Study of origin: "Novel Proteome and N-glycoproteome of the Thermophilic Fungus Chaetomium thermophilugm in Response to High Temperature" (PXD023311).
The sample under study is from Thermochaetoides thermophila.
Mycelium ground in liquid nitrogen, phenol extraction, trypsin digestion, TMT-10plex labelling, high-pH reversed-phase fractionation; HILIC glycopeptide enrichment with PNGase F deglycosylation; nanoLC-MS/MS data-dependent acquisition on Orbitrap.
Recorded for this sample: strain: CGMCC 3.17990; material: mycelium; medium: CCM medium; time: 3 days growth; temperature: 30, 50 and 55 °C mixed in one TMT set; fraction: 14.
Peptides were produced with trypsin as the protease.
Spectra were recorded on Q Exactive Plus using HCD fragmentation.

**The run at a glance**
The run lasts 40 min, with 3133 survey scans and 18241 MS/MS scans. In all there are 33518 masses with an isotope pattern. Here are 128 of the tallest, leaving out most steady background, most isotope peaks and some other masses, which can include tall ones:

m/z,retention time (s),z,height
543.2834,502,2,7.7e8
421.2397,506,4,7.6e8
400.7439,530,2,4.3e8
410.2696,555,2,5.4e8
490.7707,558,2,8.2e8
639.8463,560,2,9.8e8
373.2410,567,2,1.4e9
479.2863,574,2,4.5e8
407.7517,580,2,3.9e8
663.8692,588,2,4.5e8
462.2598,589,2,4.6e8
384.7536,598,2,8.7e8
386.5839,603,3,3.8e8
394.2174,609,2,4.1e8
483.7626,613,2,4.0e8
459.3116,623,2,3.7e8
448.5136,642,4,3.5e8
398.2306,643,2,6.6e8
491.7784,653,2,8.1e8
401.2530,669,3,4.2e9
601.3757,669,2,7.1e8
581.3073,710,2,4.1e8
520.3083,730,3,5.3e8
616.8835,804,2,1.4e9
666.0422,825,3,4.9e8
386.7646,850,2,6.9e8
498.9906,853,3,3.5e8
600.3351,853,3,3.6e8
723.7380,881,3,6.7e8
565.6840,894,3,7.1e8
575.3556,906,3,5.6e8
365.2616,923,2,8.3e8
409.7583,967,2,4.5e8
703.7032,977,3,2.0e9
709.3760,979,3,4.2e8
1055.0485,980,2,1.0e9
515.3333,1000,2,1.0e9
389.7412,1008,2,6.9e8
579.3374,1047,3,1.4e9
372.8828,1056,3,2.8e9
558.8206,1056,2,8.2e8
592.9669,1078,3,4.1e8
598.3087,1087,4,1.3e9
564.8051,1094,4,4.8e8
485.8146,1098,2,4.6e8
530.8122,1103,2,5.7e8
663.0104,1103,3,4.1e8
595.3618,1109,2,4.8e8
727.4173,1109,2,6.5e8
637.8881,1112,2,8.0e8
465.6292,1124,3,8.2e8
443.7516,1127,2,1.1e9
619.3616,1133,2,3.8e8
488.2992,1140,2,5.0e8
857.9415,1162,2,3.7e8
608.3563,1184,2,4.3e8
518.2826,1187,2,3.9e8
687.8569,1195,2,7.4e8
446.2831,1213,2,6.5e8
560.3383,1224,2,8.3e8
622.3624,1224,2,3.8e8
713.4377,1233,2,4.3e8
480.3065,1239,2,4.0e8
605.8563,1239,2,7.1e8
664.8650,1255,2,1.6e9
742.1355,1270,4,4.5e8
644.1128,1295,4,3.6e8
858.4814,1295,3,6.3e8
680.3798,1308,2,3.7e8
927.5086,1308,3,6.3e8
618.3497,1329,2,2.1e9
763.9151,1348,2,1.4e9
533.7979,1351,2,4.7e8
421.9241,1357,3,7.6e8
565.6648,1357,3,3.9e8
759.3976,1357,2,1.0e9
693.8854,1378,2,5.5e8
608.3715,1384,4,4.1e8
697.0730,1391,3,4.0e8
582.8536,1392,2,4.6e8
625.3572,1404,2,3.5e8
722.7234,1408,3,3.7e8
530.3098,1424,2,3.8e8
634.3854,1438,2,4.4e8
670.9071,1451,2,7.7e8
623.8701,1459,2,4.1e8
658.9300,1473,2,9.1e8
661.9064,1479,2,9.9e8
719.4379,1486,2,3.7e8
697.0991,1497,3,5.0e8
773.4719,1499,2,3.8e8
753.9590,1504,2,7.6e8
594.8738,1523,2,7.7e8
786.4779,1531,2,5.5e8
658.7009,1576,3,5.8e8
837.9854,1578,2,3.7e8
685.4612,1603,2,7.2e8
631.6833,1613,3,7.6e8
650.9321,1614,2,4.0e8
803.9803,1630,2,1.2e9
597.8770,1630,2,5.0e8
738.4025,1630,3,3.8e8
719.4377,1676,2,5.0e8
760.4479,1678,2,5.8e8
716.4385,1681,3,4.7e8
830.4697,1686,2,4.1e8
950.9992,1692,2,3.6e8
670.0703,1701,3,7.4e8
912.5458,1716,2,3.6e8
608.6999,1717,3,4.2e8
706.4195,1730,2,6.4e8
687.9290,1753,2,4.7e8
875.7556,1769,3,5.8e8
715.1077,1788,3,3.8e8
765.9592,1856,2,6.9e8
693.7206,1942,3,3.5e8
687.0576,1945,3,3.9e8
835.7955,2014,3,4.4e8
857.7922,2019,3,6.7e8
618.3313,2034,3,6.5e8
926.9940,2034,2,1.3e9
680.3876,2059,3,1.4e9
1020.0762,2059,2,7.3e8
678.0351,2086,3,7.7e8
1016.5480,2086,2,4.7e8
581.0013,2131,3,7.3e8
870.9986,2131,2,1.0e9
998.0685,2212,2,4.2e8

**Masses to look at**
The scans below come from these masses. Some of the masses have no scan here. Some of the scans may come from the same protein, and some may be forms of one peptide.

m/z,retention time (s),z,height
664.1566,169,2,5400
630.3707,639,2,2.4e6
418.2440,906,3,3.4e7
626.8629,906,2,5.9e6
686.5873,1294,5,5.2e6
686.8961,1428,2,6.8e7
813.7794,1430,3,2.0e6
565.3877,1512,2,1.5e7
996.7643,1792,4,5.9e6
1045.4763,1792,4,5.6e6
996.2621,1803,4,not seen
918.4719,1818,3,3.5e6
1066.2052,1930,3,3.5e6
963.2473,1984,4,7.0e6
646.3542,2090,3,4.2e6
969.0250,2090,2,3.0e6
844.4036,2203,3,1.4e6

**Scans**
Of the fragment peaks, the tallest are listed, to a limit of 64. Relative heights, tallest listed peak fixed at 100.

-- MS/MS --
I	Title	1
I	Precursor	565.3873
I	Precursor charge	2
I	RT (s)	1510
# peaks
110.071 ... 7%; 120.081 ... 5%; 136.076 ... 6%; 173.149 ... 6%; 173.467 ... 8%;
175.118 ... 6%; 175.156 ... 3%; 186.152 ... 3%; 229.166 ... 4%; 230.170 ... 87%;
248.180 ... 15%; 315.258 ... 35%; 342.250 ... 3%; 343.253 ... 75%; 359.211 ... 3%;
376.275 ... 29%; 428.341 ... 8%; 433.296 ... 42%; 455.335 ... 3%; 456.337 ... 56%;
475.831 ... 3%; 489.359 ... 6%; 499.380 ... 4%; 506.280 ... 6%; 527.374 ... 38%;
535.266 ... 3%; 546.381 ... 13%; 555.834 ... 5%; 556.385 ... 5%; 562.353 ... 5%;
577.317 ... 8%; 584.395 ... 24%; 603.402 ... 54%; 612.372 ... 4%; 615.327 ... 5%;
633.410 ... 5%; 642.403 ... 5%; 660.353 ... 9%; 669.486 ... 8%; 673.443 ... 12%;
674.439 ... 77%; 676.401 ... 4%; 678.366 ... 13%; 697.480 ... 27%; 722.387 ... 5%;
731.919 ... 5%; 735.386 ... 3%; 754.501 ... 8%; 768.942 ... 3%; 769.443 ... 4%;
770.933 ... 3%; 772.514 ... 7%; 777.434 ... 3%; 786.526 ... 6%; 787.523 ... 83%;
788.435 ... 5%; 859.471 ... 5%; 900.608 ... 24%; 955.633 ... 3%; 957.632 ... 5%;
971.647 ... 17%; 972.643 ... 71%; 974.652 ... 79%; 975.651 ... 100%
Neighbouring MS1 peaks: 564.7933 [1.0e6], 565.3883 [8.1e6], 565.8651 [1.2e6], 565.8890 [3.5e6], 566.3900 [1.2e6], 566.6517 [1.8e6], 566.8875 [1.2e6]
Possible identities: {"(+229.16)-LLAGIGK(+229.16)": "secure"}
Explained peaks: 376.28 (y1); 433.30 (y2); 546.38 (y3); 603.40 (y4); 674.44 (y5); 787.52 (y6); 343.25 (b1); 456.34 (b2); 527.37 (b3); 584.40 (b4); 697.48 (b5); 754.50 (b6); 315.26 (a1); 428.34 (a2); 499.38 (a3); 669.49 (a5); 556.39 (p-H2O 2+); 230.17 (whole tag)

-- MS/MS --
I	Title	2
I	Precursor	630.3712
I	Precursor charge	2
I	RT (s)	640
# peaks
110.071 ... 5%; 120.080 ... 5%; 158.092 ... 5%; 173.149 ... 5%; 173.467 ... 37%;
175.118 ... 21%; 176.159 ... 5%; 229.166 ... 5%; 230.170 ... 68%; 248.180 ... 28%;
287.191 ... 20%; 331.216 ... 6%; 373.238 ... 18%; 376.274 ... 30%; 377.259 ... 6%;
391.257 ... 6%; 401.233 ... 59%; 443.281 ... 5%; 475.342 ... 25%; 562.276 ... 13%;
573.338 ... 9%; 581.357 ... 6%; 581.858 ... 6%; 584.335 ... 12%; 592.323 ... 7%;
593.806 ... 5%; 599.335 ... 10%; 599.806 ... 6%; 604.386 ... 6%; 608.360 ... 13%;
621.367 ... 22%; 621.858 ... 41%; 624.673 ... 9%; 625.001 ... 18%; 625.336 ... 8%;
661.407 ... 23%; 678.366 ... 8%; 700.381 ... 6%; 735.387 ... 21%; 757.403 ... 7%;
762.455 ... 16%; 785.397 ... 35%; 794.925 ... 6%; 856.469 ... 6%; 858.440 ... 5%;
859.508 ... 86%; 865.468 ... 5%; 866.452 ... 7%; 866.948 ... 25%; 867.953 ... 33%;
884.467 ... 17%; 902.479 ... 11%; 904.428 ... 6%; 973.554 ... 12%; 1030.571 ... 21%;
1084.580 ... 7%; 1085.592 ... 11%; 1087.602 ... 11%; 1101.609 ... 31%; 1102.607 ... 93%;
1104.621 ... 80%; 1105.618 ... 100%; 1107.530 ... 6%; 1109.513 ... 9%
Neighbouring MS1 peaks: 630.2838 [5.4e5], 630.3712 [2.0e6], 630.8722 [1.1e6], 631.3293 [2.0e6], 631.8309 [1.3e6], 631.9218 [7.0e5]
Possible identities: {"(+229.16)-GNPTGEVK(+229.16)": "secure"}
Explained peaks: 376.27 (y1); 475.34 (y2); 604.39 (y3); 661.41 (y4); 762.46 (y5); 859.51 (y6); 973.55 (y7); 287.19 (b1); 401.23 (b2); 599.34 (b4); 785.40 (b6); 884.47 (b7); 866.45 (b7-H2O); 373.24 (a2); 757.40 (a6); 856.47 (a7); 621.37 (p-H2O 2+); 621.86 (p-NH3 2+); 230.17 (whole tag)

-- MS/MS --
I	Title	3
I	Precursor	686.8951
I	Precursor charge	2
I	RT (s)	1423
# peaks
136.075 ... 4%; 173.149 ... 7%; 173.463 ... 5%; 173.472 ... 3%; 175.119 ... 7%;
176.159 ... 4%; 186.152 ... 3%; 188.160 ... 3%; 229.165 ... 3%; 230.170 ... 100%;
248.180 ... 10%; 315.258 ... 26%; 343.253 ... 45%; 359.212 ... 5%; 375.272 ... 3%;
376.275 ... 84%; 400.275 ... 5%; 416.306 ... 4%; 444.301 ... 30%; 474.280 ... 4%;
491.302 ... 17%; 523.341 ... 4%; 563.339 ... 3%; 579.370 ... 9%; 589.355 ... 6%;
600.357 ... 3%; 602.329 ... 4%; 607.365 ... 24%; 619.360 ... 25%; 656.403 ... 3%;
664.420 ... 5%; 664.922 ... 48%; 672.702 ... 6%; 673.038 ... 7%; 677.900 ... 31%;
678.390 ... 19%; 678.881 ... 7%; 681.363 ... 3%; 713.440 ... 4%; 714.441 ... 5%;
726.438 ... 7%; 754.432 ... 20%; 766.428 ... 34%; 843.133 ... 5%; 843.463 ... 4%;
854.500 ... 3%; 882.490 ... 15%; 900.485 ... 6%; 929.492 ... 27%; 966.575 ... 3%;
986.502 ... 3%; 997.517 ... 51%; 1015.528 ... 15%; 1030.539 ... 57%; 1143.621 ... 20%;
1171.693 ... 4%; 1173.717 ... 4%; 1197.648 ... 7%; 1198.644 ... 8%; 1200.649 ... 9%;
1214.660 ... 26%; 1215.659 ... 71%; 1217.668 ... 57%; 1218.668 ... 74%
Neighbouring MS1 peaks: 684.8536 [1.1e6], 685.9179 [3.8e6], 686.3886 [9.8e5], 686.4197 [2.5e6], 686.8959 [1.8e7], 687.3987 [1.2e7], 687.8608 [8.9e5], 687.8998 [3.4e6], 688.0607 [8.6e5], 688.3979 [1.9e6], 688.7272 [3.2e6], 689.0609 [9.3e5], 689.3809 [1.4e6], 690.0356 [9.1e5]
Possible identities: {"(+229.16)-LTYFQDK(+229.16)": "secure"}
Explained peaks: 376.28 (y1); 491.30 (y2); 619.36 (y3); 766.43 (y4); 929.49 (y5); 1030.54 (y6); 343.25 (b1); 444.30 (b2); 607.37 (b3); 754.43 (b4); 882.49 (b5); 997.52 (b6); 474.28 (y2-NH3); 602.33 (y3-NH3); 589.36 (b3-H2O); 315.26 (a1); 416.31 (a2); 579.37 (a3); 726.44 (a4); 854.50 (a5); 136.08 (Imm-Y); 230.17 (whole tag)

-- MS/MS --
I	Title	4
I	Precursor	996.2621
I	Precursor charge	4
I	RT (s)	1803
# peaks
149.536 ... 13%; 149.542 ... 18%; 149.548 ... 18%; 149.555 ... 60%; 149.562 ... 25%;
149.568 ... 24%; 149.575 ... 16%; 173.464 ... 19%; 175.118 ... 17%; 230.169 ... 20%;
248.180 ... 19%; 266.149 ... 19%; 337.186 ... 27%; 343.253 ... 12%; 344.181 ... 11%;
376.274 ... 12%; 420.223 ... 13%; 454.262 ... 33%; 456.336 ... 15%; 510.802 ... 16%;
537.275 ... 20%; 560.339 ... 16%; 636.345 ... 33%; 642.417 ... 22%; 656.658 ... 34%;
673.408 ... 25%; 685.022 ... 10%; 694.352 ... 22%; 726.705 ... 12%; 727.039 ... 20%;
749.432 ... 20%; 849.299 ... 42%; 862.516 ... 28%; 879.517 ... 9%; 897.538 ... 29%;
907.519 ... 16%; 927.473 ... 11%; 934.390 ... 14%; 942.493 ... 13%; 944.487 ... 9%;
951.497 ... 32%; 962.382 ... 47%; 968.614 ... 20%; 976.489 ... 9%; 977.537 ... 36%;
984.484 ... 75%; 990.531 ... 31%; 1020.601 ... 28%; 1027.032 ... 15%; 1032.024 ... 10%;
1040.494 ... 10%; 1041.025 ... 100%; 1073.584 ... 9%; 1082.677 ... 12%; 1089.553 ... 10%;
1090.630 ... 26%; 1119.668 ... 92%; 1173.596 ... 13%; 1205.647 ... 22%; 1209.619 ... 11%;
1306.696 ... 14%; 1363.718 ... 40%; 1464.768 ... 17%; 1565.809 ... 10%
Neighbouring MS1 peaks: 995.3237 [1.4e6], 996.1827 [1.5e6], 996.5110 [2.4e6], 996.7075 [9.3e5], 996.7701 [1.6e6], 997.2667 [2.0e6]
Possible identities: {"(+229.16)-LQTTPHIVPPHGDDDDLPPAATTGTDLDLLVQAYR": "secure"}
Explained peaks: 175.12 (y1); 537.28 (y4); 636.35 (y5); 749.43 (y6); 862.52 (y7); 977.54 (y8); 1090.63 (y9); 1205.65 (y10); 1306.70 (y11); 1363.72 (y12); 1464.77 (y13); 1565.81 (y14); 951.50 (y18 2+); 343.25 (b1); 673.41 (b4); 907.52 (b6); 454.26 (b6 2+); 1020.60 (b7); 510.80 (b7 2+); 1119.67 (b8); 560.34 (b8 2+); 984.48 (b16 2+); 656.66 (b16 3+); 1041.03 (b17 2+); 694.35 (b17 3+); 1089.55 (b18 2+); 726.71 (b18 3+); 1173.60 (b20 2+); 942.49 (y18-H2O 2+); 1032.02 (b17-H2O 2+); 879.52 (a6); 266.15 (PPA internal); 337.19 (PPAA internal); 230.17 (whole tag); 727.04 (b18 3+ iso1)

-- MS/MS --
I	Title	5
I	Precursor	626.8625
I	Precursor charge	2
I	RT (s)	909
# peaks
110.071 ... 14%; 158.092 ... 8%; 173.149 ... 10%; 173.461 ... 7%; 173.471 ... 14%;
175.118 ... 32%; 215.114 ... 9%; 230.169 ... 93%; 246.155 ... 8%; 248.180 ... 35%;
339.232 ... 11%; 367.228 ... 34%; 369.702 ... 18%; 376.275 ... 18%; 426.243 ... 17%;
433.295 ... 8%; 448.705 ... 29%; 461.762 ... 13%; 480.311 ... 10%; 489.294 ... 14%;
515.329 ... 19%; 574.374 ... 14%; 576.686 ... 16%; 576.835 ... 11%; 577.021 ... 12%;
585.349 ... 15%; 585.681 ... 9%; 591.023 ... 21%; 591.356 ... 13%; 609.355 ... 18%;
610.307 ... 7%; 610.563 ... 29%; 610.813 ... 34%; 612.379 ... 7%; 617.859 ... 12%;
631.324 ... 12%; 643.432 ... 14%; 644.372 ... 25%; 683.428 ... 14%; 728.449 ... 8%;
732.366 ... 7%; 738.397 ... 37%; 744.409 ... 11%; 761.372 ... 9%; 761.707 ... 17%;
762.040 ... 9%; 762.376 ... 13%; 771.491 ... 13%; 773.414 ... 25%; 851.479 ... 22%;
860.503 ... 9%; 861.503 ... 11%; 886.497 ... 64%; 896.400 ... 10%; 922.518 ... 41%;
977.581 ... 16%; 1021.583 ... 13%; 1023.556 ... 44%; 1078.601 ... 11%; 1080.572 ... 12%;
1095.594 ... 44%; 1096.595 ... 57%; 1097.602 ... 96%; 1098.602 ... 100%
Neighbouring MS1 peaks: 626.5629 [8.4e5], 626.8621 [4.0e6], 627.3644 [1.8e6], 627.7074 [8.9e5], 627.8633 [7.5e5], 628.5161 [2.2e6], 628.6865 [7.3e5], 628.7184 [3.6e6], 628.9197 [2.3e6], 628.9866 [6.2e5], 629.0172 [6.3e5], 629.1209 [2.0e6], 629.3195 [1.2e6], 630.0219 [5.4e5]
Possible identities: {"(+229.16)-HLEELAVGR": "secure"}
Explained peaks: 175.12 (y1); 515.33 (y5); 644.37 (y6); 773.41 (y7); 886.50 (y8); 367.23 (b1); 480.31 (b2); 609.36 (b3); 738.40 (b4); 369.70 (b4 2+); 851.48 (b5); 426.24 (b5 2+); 922.52 (b6); 461.76 (b6 2+); 1021.58 (b7); 1078.60 (b8); 158.09 (y1-NH3); 215.11 (y2-NH3); 339.23 (a1); 617.86 (p-H2O 2+); 110.07 (Imm-H); 230.17 (whole tag)

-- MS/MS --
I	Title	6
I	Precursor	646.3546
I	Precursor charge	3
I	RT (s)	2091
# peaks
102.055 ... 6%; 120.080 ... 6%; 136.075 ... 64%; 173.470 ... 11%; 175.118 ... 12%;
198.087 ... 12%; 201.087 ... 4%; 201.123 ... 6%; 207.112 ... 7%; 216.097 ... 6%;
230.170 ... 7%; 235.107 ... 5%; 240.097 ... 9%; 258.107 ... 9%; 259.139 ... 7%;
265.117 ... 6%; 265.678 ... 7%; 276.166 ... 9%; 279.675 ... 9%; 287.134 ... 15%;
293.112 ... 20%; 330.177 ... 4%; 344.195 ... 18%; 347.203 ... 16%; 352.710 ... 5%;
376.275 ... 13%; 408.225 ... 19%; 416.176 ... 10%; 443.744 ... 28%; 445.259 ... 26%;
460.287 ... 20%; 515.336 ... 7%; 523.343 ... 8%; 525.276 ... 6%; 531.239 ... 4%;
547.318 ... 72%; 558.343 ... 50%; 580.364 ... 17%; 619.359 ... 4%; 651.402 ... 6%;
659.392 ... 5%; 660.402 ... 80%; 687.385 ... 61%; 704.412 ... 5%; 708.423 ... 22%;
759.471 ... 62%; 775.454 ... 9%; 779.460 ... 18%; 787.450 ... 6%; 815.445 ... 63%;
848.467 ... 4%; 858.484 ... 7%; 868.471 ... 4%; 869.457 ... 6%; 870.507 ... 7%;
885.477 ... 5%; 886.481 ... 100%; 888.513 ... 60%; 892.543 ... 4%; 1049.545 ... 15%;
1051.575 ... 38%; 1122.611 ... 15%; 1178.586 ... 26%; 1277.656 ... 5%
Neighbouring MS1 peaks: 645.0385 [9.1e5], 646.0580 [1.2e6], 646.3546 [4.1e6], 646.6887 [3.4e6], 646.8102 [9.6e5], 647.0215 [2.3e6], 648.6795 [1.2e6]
Possible identities: {"(+229.16)-NTLEQAYEVLSLATR": "secure"}
Explained peaks: 175.12 (y1); 276.17 (y2); 347.20 (y3); 460.29 (y4); 547.32 (y5); 660.40 (y6); 759.47 (y7); 888.51 (y8); 1051.58 (y9); 1122.61 (y10); 445.26 (b2); 558.34 (b3); 687.39 (b4); 815.45 (b5); 886.48 (b6); 1049.55 (b7); 1178.59 (b8); 1277.66 (b9); 259.14 (y2-NH3); 330.18 (y3-NH3); 870.51 (y8-H2O); 868.47 (b6-H2O); 869.46 (b6-NH3); 659.39 (a4); 787.45 (a5); 858.48 (a6); 201.12 (LS internal); 207.11 (AY-CO internal); 235.11 (AY internal); 240.10 (EQ-H2O internal); 258.11 (EQ internal); 265.12 (YE-CO internal); 293.11 (YE internal); 102.06 (Imm-E); 136.08 (Imm-Y); 230.17 (whole tag)

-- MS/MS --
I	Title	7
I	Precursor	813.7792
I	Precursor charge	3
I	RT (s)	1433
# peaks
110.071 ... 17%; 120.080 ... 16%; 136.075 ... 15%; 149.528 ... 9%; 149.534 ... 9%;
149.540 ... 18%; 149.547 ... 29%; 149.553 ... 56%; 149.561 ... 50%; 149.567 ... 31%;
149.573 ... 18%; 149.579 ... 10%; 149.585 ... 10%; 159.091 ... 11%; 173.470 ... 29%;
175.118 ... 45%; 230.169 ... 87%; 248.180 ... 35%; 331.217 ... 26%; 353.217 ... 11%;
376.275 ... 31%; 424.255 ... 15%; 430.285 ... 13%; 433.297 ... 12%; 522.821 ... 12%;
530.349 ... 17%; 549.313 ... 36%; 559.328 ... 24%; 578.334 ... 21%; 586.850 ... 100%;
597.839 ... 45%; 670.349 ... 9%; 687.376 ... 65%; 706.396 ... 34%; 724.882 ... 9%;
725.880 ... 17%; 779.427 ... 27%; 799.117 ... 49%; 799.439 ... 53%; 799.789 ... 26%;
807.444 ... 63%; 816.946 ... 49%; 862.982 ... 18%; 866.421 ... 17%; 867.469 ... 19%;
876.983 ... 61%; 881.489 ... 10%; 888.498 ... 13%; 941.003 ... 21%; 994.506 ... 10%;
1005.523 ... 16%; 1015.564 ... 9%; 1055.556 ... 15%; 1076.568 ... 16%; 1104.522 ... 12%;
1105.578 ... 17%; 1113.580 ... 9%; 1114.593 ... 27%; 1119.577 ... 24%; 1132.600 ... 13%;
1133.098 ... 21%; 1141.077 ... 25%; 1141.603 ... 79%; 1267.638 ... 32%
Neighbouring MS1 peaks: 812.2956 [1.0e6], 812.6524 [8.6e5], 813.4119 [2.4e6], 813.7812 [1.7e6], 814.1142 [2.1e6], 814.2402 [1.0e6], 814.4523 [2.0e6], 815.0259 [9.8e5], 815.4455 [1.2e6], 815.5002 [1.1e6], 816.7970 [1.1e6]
Possible identities: {"(+229.16)-TVQ(+0.98)FTPFTDQK(+229.16)PGTSGLR": "secure"}
Explained peaks: 175.12 (y1); 687.38 (y7); 522.82 (y8 2+); 586.85 (y9 2+); 816.95 (y13 2+); 867.47 (y14 2+); 941.00 (y15 2+); 1005.52 (y16 2+); 331.22 (b1); 430.29 (b2); 559.33 (b3); 706.40 (b4); 807.44 (b5); 1267.64 (b9); 876.98 (b11 2+); 1076.57 (b16 2+); 670.35 (y7-NH3); 578.33 (y9-NH3 2+); 120.08 (Imm-F); 230.17 (whole tag)

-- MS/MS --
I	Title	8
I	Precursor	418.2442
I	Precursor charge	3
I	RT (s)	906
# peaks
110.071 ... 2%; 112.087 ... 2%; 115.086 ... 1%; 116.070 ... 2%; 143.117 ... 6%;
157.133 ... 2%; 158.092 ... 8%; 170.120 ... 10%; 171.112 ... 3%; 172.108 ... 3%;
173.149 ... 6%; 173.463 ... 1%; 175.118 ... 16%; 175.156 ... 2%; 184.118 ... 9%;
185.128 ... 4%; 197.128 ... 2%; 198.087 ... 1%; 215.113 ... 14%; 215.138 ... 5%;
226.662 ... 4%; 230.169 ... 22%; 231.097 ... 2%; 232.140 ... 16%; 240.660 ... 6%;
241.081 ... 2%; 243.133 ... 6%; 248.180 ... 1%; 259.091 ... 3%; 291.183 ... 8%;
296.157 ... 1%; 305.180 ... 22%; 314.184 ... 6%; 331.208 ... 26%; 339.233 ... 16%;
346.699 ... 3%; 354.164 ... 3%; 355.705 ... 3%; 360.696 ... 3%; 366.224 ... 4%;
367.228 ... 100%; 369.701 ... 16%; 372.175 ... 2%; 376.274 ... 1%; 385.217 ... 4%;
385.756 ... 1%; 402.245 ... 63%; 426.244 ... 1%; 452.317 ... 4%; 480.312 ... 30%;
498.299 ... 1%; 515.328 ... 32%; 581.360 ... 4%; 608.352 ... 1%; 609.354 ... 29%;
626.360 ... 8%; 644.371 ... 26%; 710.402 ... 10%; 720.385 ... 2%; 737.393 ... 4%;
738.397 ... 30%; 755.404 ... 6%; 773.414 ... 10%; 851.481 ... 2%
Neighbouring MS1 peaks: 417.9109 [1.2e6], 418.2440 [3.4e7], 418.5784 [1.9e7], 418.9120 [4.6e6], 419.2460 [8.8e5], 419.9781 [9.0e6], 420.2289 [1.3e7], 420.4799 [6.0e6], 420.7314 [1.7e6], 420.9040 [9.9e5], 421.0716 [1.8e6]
The same neutral mass as scan 5, in a different charge state and at about the same time. Recurring here: that scan's b4, b4 2+, b5, b5 2+, y1, y5, y6 and y7.
Possible identities: {"(+229.16)-HLEELAVGR": "secure"}
Explained peaks: 175.12 (y1); 232.14 (y2); 331.21 (y3); 402.25 (y4); 515.33 (y5); 644.37 (y6); 773.41 (y7); 367.23 (b1); 184.12 (b1 2+); 480.31 (b2); 240.66 (b2 2+); 609.35 (b3); 305.18 (b3 2+); 738.40 (b4); 369.70 (b4 2+); 851.48 (b5); 426.24 (b5 2+); 158.09 (y1-NH3); 215.11 (y2-NH3); 314.18 (y3-NH3); 385.22 (y4-NH3); 498.30 (y5-NH3); 626.36 (y6-H2O); 755.40 (y7-H2O); 720.39 (b4-H2O); 360.70 (b4-H2O 2+); 339.23 (a1); 452.32 (a2); 581.36 (a3); 710.40 (a4); 143.12 (AV-CO internal); 157.13 (LA-CO internal); 171.11 (AV internal); 185.13 (LA internal); 215.14 (LE-CO internal); 231.10 (EE-CO internal); 241.08 (EE-H2O internal); 243.13 (LE internal); 259.09 (EE internal); 354.16 (LEE-H2O internal); 372.18 (LEE internal); 110.07 (Imm-H); 112.09 (Imm-R-NH3); 230.17 (whole tag)

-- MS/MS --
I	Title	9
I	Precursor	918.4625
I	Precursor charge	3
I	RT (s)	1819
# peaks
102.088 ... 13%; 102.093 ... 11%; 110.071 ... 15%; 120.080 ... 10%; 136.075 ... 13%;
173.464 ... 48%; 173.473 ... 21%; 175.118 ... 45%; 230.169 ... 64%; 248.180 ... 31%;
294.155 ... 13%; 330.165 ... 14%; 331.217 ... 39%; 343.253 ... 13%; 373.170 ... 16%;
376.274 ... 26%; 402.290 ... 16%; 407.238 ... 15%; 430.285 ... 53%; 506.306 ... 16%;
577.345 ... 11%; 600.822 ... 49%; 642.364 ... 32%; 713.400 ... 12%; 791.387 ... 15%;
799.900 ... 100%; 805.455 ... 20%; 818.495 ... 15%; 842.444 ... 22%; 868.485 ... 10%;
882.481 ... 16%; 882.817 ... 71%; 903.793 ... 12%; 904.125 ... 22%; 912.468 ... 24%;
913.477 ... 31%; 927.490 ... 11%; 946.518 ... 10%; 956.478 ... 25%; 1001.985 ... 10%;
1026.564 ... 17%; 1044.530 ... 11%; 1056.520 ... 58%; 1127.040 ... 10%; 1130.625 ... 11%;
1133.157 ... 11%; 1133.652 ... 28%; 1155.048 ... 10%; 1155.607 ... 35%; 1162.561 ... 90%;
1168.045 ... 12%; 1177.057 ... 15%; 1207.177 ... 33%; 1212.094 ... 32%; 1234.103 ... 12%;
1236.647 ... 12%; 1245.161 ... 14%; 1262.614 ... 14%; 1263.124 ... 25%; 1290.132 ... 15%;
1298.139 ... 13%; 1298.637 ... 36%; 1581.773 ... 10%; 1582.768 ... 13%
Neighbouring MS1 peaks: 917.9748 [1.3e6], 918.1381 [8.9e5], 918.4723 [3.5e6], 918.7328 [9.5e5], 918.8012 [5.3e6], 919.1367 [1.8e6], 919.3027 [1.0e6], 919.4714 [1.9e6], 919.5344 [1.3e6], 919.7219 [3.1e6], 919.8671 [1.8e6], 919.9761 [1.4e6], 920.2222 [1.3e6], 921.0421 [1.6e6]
Possible identities: {"(+229.16)-TVPDAEALEPWDREYYSTILR": "probable"}
Explained peaks: 175.12 (y1); 1044.53 (y8); 600.82 (y9 2+); 799.90 (y12 2+); 956.48 (y15 2+); 1056.52 (y17 2+); 1162.56 (y19 2+); 1212.09 (y20 2+); 331.22 (b1); 430.29 (b2); 642.36 (b4); 713.40 (b5); 842.44 (b6); 913.48 (b7); 1026.56 (b8); 1155.61 (b9); 1177.06 (b18 2+); 1290.13 (b20 2+); 1298.64 (y10-NH3); 1581.77 (y12-NH3); 791.39 (y12-NH3 2+); 1168.05 (b18-H2O 2+); 402.29 (a2); 912.47 (p-H2O 3+); 136.08 (Imm-Y); 230.17 (whole tag); 1582.77 (y12-NH3 iso1)

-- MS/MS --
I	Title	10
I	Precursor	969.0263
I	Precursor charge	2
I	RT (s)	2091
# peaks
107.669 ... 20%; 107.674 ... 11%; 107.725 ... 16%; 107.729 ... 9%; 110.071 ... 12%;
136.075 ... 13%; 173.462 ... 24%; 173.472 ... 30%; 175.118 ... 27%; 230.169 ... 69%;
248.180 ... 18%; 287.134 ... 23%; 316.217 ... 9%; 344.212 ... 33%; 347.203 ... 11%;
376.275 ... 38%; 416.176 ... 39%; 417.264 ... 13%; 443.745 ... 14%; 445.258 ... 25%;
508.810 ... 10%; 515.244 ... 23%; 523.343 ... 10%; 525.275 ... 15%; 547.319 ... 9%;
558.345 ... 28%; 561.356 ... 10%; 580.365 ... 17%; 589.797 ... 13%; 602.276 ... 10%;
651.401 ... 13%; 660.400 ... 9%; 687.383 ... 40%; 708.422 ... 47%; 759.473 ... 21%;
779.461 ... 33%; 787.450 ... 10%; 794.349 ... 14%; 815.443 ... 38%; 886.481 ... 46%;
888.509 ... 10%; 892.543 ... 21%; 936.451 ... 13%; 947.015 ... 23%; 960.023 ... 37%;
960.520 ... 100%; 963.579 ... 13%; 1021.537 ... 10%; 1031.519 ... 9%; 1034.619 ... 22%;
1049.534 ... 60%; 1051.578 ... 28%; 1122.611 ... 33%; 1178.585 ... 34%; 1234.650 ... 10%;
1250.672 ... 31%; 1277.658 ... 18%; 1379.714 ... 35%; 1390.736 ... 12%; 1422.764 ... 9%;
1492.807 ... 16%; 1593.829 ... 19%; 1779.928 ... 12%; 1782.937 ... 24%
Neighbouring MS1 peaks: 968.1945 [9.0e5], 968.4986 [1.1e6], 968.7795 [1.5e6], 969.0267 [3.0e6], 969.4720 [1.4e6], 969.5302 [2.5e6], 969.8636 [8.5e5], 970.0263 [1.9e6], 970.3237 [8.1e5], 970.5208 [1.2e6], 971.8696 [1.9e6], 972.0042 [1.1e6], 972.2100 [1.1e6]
Same neutral mass as scan 6, at another charge and at about the same time. Recurring here: scan 6's y1, y3, y5, y6, y7, y8, y9 and y10.
Possible identities: {"(+229.16)-NTLEQAYEVLSLATR": "secure"}
Explained peaks: 175.12 (y1); 347.20 (y3); 547.32 (y5); 660.40 (y6); 759.47 (y7); 888.51 (y8); 1051.58 (y9); 1122.61 (y10); 1250.67 (y11); 1379.71 (y12); 1492.81 (y13); 1593.83 (y14); 344.21 (b1); 445.26 (b2); 558.35 (b3); 687.38 (b4); 815.44 (b5); 886.48 (b6); 1049.53 (b7); 1178.59 (b8); 1277.66 (b9); 1390.74 (b10); 1031.52 (b7-H2O); 316.22 (a1); 417.26 (a2); 787.45 (a5); 960.02 (p-H2O 2+); 960.52 (p-NH3 2+); 136.08 (Imm-Y); 230.17 (whole tag)

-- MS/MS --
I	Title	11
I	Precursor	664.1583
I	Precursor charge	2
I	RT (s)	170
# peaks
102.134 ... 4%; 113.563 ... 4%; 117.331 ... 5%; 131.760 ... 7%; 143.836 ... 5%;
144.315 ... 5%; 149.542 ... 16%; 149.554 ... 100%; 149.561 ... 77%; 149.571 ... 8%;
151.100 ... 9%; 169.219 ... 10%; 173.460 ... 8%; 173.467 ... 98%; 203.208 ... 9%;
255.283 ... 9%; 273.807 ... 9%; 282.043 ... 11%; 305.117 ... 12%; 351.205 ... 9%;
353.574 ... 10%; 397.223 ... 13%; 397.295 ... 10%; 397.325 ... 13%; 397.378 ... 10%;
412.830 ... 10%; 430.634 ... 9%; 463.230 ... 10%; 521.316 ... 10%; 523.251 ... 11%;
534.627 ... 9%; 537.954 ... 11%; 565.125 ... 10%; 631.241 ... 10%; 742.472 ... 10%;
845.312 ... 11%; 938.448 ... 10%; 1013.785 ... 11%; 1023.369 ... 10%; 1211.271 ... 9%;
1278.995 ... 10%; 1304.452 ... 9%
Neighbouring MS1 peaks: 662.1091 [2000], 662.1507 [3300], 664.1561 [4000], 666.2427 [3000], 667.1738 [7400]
Possible identities: no confident match

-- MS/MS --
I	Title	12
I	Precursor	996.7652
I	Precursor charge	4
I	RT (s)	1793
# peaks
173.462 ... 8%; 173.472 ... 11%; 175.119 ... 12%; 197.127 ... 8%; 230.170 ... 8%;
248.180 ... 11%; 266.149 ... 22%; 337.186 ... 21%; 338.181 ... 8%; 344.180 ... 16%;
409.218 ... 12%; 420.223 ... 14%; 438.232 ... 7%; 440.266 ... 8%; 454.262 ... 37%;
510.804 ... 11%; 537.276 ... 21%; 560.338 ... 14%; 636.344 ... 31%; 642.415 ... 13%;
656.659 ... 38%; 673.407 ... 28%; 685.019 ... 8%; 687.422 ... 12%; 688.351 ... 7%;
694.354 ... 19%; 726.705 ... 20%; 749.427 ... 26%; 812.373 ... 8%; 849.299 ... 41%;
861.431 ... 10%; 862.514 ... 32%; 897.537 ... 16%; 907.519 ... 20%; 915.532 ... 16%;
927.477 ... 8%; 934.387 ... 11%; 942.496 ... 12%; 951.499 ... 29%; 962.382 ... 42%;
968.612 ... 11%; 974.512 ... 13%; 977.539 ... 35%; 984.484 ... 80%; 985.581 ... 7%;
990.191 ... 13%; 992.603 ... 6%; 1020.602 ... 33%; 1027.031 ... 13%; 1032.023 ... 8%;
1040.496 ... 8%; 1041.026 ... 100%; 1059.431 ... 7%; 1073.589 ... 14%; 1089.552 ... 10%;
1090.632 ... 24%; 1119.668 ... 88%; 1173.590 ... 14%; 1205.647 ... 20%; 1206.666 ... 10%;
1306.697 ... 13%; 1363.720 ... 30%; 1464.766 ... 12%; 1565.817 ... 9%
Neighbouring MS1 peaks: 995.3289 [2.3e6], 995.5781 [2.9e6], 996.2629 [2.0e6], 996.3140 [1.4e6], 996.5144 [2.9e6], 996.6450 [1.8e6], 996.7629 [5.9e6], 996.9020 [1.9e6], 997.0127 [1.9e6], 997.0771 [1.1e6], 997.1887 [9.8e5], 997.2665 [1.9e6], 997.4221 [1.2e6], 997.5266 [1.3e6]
Possible identities: {"(+229.16)-LQTTPHIVPPHGDDDDLPPAATTGTDLDLLVQAYR picked at isotope +2": "secure"}
Explained peaks: 175.12 (y1); 338.18 (y2); 409.22 (y3); 537.28 (y4); 636.34 (y5); 749.43 (y6); 862.51 (y7); 977.54 (y8); 1090.63 (y9); 1205.65 (y10); 1306.70 (y11); 1363.72 (y12); 1464.77 (y13); 1565.82 (y14); 951.50 (y18 2+); 673.41 (b4); 907.52 (b6); 454.26 (b6 2+); 1020.60 (b7); 510.80 (b7 2+); 1119.67 (b8); 560.34 (b8 2+); 984.48 (b16 2+); 656.66 (b16 3+); 1041.03 (b17 2+); 694.35 (b17 3+); 1089.55 (b18 2+); 726.71 (b18 3+); 1173.59 (b20 2+); 1073.59 (y9-NH3); 942.50 (y18-H2O 2+); 1032.02 (b17-H2O 2+); 992.60 (a7); 197.13 (VP internal); 266.15 (PPA internal); 337.19 (PPAA internal); 438.23 (PPAAT internal); 230.17 (whole tag)

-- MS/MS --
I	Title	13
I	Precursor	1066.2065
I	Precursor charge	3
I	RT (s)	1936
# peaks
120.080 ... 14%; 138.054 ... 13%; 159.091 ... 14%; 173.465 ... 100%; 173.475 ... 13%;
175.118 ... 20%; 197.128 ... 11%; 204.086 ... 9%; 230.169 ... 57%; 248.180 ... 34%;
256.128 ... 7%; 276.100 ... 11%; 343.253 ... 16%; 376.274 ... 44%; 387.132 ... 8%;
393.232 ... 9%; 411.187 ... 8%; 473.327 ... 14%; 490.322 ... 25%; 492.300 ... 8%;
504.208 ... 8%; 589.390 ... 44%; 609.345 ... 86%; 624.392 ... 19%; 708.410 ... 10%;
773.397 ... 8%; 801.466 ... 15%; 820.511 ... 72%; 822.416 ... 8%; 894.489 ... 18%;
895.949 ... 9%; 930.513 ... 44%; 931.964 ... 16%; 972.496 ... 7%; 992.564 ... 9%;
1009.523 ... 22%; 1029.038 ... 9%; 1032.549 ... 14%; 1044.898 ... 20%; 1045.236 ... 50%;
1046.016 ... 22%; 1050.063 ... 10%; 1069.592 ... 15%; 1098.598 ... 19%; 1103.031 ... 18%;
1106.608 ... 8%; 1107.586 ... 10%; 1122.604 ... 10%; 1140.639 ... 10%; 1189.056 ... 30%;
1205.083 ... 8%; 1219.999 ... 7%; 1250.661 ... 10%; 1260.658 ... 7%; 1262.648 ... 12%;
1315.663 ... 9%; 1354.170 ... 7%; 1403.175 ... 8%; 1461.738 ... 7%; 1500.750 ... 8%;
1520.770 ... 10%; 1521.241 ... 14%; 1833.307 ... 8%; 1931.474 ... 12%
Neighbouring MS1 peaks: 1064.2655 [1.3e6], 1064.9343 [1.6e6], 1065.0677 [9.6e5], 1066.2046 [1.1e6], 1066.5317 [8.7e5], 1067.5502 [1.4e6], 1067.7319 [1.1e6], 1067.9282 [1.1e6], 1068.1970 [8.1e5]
Possible identities: {"(+229.16)-LFVPDEPASEGEAVQM(+15.99)QLDWVPHSLR picked at isotope +1": "secure"}
Explained peaks: 175.12 (y1); 609.35 (y5); 708.41 (y6); 894.49 (y7); 1009.52 (y8); 1122.60 (y9); 1250.66 (y10); 343.25 (b1); 490.32 (b2); 589.39 (b3); 801.47 (b5); 930.51 (b6); 1098.60 (b8); 1500.75 (b12); 1189.06 (y21-H2O 2+); 256.13 (PAS internal); 504.21 (M(+15.99)QLD internal); 120.08 (Imm-F); 159.09 (Imm-W); 230.17 (whole tag)

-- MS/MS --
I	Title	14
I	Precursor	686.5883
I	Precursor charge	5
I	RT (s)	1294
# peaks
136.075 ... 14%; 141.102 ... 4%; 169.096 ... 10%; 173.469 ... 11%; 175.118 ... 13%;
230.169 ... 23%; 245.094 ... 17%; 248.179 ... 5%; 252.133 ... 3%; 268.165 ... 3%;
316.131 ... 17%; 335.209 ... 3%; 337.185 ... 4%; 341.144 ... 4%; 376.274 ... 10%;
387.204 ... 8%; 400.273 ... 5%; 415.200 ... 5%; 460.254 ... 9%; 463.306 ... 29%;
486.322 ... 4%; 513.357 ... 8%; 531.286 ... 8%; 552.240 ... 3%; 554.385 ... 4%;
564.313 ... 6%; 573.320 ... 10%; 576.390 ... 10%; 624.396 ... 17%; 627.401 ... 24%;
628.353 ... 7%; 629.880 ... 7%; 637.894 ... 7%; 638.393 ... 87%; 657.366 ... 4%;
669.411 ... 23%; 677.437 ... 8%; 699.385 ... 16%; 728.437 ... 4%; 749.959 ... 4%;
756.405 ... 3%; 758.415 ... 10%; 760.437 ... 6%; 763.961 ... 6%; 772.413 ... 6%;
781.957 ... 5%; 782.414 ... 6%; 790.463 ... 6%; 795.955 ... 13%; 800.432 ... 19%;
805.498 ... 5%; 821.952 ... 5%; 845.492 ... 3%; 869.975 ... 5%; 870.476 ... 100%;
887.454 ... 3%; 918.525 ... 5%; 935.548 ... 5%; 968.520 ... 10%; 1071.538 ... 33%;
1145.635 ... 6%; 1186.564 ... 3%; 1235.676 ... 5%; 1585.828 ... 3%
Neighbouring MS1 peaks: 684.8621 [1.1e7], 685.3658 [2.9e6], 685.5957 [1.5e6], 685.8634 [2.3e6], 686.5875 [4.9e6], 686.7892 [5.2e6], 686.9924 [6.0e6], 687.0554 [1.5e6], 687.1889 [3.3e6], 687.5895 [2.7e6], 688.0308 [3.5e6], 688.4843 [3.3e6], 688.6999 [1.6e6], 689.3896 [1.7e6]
Possible identities: {"(+229.16)-IGINYQK(+229.16)PM(+15.99)AVPVK(+229.16)DPSEGGLAAVDR": "secure"}
Explained peaks: 175.12 (y1); 460.25 (y4); 531.29 (y5); 758.42 (y8); 887.45 (y9); 1071.54 (y11); 1186.56 (y12); 772.41 (y13 2+); 821.95 (y14 2+); 870.48 (y15 2+); 400.27 (b2); 513.36 (b3); 627.40 (b4); 790.46 (b5); 918.53 (b6); 638.39 (b7 2+); 760.44 (b9 2+); 795.96 (b10 2+); 845.49 (b11 2+); 629.88 (b7-NH3 2+); 245.09 (PM(+15.99) internal); 268.17 (AVP internal); 316.13 (PM(+15.99)A internal); 415.20 (PM(+15.99)AV internal); 486.32 (QK(+229.16) internal); 554.39 (PVK(+229.16) internal); 669.41 (PVK(+229.16)D internal); 136.08 (Imm-Y); 230.17 (whole tag)

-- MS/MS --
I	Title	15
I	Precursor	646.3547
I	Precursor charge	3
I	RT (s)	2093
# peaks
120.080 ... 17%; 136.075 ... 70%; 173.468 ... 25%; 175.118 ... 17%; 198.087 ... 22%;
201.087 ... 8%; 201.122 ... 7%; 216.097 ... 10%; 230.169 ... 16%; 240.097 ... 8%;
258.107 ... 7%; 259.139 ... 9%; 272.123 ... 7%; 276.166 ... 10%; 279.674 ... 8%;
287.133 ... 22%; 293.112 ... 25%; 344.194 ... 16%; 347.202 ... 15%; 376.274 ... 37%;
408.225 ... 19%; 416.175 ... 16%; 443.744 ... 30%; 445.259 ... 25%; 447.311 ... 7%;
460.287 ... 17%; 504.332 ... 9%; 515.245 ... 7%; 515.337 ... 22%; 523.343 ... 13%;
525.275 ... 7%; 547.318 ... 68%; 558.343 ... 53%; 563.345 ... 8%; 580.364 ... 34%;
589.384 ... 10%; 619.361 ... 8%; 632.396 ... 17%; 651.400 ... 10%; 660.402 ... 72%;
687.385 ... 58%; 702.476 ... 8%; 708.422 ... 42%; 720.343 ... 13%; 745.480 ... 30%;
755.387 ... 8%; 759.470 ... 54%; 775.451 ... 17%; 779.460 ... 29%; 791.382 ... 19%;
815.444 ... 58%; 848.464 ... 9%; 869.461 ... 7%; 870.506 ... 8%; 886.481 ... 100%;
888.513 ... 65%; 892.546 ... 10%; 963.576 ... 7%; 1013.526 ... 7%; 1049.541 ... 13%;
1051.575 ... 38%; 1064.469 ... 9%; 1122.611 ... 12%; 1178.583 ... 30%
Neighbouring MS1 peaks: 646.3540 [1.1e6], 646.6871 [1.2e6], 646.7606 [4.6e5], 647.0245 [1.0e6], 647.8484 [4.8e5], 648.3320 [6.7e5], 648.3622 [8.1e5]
Same precursor as scan 6 and at about the same time. Recurring here: that scan's y3, y4, y5, y6, y7, y8, y9 and y10.
Possible identities: {"(+229.16)-NTLEQAYEVLSLATR": "secure"}
Explained peaks: 175.12 (y1); 276.17 (y2); 347.20 (y3); 460.29 (y4); 547.32 (y5); 660.40 (y6); 759.47 (y7); 888.51 (y8); 1051.58 (y9); 1122.61 (y10); 445.26 (b2); 558.34 (b3); 687.39 (b4); 815.44 (b5); 886.48 (b6); 1049.54 (b7); 1178.58 (b8); 259.14 (y2-NH3); 870.51 (y8-H2O); 869.46 (b6-NH3); 201.12 (LS internal); 240.10 (EQ-H2O internal); 258.11 (EQ internal); 293.11 (YE internal); 136.08 (Imm-Y); 230.17 (whole tag)

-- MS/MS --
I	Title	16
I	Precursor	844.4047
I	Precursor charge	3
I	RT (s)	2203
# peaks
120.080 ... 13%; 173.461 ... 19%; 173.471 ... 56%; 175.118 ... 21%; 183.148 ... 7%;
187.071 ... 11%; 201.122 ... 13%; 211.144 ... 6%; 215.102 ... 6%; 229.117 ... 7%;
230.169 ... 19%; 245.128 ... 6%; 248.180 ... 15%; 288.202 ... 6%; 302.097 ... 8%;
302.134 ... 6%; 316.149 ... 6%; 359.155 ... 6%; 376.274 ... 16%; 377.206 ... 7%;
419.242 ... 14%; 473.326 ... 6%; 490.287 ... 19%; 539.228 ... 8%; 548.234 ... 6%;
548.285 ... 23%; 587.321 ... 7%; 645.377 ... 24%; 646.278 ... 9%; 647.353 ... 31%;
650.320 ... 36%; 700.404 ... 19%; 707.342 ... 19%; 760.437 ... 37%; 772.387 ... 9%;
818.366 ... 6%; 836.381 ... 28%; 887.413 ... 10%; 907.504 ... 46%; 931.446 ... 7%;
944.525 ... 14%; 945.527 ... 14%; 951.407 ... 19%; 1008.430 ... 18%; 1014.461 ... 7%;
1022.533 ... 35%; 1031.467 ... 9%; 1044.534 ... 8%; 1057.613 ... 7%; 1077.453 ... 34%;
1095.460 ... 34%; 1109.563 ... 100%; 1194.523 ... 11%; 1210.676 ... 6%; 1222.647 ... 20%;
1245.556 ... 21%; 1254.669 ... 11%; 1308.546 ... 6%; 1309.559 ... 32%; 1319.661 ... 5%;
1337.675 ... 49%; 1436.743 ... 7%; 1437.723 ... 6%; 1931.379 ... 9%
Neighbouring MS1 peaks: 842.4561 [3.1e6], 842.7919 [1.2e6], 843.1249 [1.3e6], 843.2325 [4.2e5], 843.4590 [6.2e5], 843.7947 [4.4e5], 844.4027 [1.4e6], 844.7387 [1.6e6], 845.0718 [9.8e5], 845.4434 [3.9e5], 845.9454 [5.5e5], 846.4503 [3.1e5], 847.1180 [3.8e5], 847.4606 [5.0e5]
Possible identities: {"(+229.16)-M(+15.99)LC(+57.02)GEN(+0.98)GSVDISDFLVEMIR": "secure"}
Explained peaks: 175.12 (y1); 288.20 (y2); 419.24 (y3); 548.29 (y4); 647.35 (y5); 760.44 (y6); 907.50 (y7); 1022.53 (y8); 1109.56 (y9); 1222.65 (y10); 1337.68 (y11); 1436.74 (y12); 377.21 (b1); 490.29 (b2); 650.32 (b3); 707.34 (b4); 836.38 (b5); 951.41 (b6); 1008.43 (b7); 1095.46 (b8); 1194.52 (b9); 1309.56 (b10); 1319.66 (y11-H2O); 772.39 (b5-CH4SO); 818.37 (b5-H2O); 887.41 (b6-CH4SO); 1031.47 (b8-CH4SO); 1077.45 (b8-H2O); 1245.56 (b10-CH4SO); 187.07 (GE internal); 201.12 (IS internal); 215.10 (VD internal); 229.12 (DI internal); 302.10 (GEN(+0.98) internal); 302.13 (SVD internal); 316.15 (DIS internal); 359.16 (N(+0.98)GSV internal); 120.08 (Imm-F); 230.17 (whole tag)

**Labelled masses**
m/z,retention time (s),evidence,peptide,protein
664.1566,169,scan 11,not assigned,-
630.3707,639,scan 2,(+229.16)-GNPTGEVK(+229.16),Pre-mRNA-splicing factor RSE1 (G0S5A2)
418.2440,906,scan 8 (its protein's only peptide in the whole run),(+229.16)-HLEELAVGR,F-box domain-containing protein (G0RYH8) (rests on one peptide)
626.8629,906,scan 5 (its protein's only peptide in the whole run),(+229.16)-HLEELAVGR,F-box domain-containing protein (G0RYH8) (rests on one peptide)
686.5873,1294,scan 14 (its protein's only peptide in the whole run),(+229.16)-IGINYQK(+229.16)PM(+15.99)AVPVK(+229.16)DPSEGGLAAVDR,Tubulin alpha chain (G0SHT4) (rests on one peptide)
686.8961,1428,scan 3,(+229.16)-LTYFQDK(+229.16),L-type lectin-like domain-containing protein (G0S517)
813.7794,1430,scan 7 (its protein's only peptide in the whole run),(+229.16)-TVQ(+0.98)FTPFTDQK(+229.16)PGTSGLR,Phosphoglucomutase (G0S0K2) (rests on one peptide)
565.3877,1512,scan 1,(+229.16)-LLAGIGK(+229.16),Pre-mRNA-splicing factor RSE1 (G0S5A2)
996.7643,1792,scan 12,(+229.16)-LQTTPHIVPPHGDDDDLPPAATTGTDLDLLVQAYR picked at isotope +2,Uncharacterized protein (G0SBX3)
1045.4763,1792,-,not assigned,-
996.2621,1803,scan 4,(+229.16)-LQTTPHIVPPHGDDDDLPPAATTGTDLDLLVQAYR,Uncharacterized protein (G0SBX3)
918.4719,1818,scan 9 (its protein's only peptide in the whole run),(+229.16)-TVPDAEALEPWDREYYSTILR,Mitochondrial intermediate peptidase (G0SDV2) (rests on one peptide)
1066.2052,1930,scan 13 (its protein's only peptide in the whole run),(+229.16)-LFVPDEPASEGEAVQM(+15.99)QLDWVPHSLR picked at isotope +1,F-box domain-containing protein (G0RYH8) (rests on one peptide)
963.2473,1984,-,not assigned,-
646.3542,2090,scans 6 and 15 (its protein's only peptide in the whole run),(+229.16)-NTLEQAYEVLSLATR,Adenosine deaminase-like protein (G0S6L0) (rests on one peptide)
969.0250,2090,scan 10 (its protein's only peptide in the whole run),(+229.16)-NTLEQAYEVLSLATR,Adenosine deaminase-like protein (G0S6L0) (rests on one peptide)
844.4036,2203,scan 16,(+229.16)-M(+15.99)LC(+57.02)GEN(+0.98)GSVDISDFLVEMIR,Uncharacterized protein (G0SBX3)

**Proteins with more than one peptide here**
- Scans 1 and 2: 2 peptides of Pre-mRNA-splicing factor RSE1 (CTHT_0024090, G0S5A2, Chaetomium thermophilum). These scans cover residues 332-339 and 955-961 of its 1213 residues.
- Scans 4, 12 and 16: 2 peptides of Uncharacterized protein (CTHT_0055120, G0SBX3, Chaetomium thermophilum). These scans cover residues 231-250 and 717-751 of its 1077 residues.
- Scans 5, 8 and 13: 2 peptides of F-box domain-containing protein (CTHT_0006740, G0RYH8, Chaetomium thermophilum). These scans cover residues 525-533 and 543-568 of its 687 residues.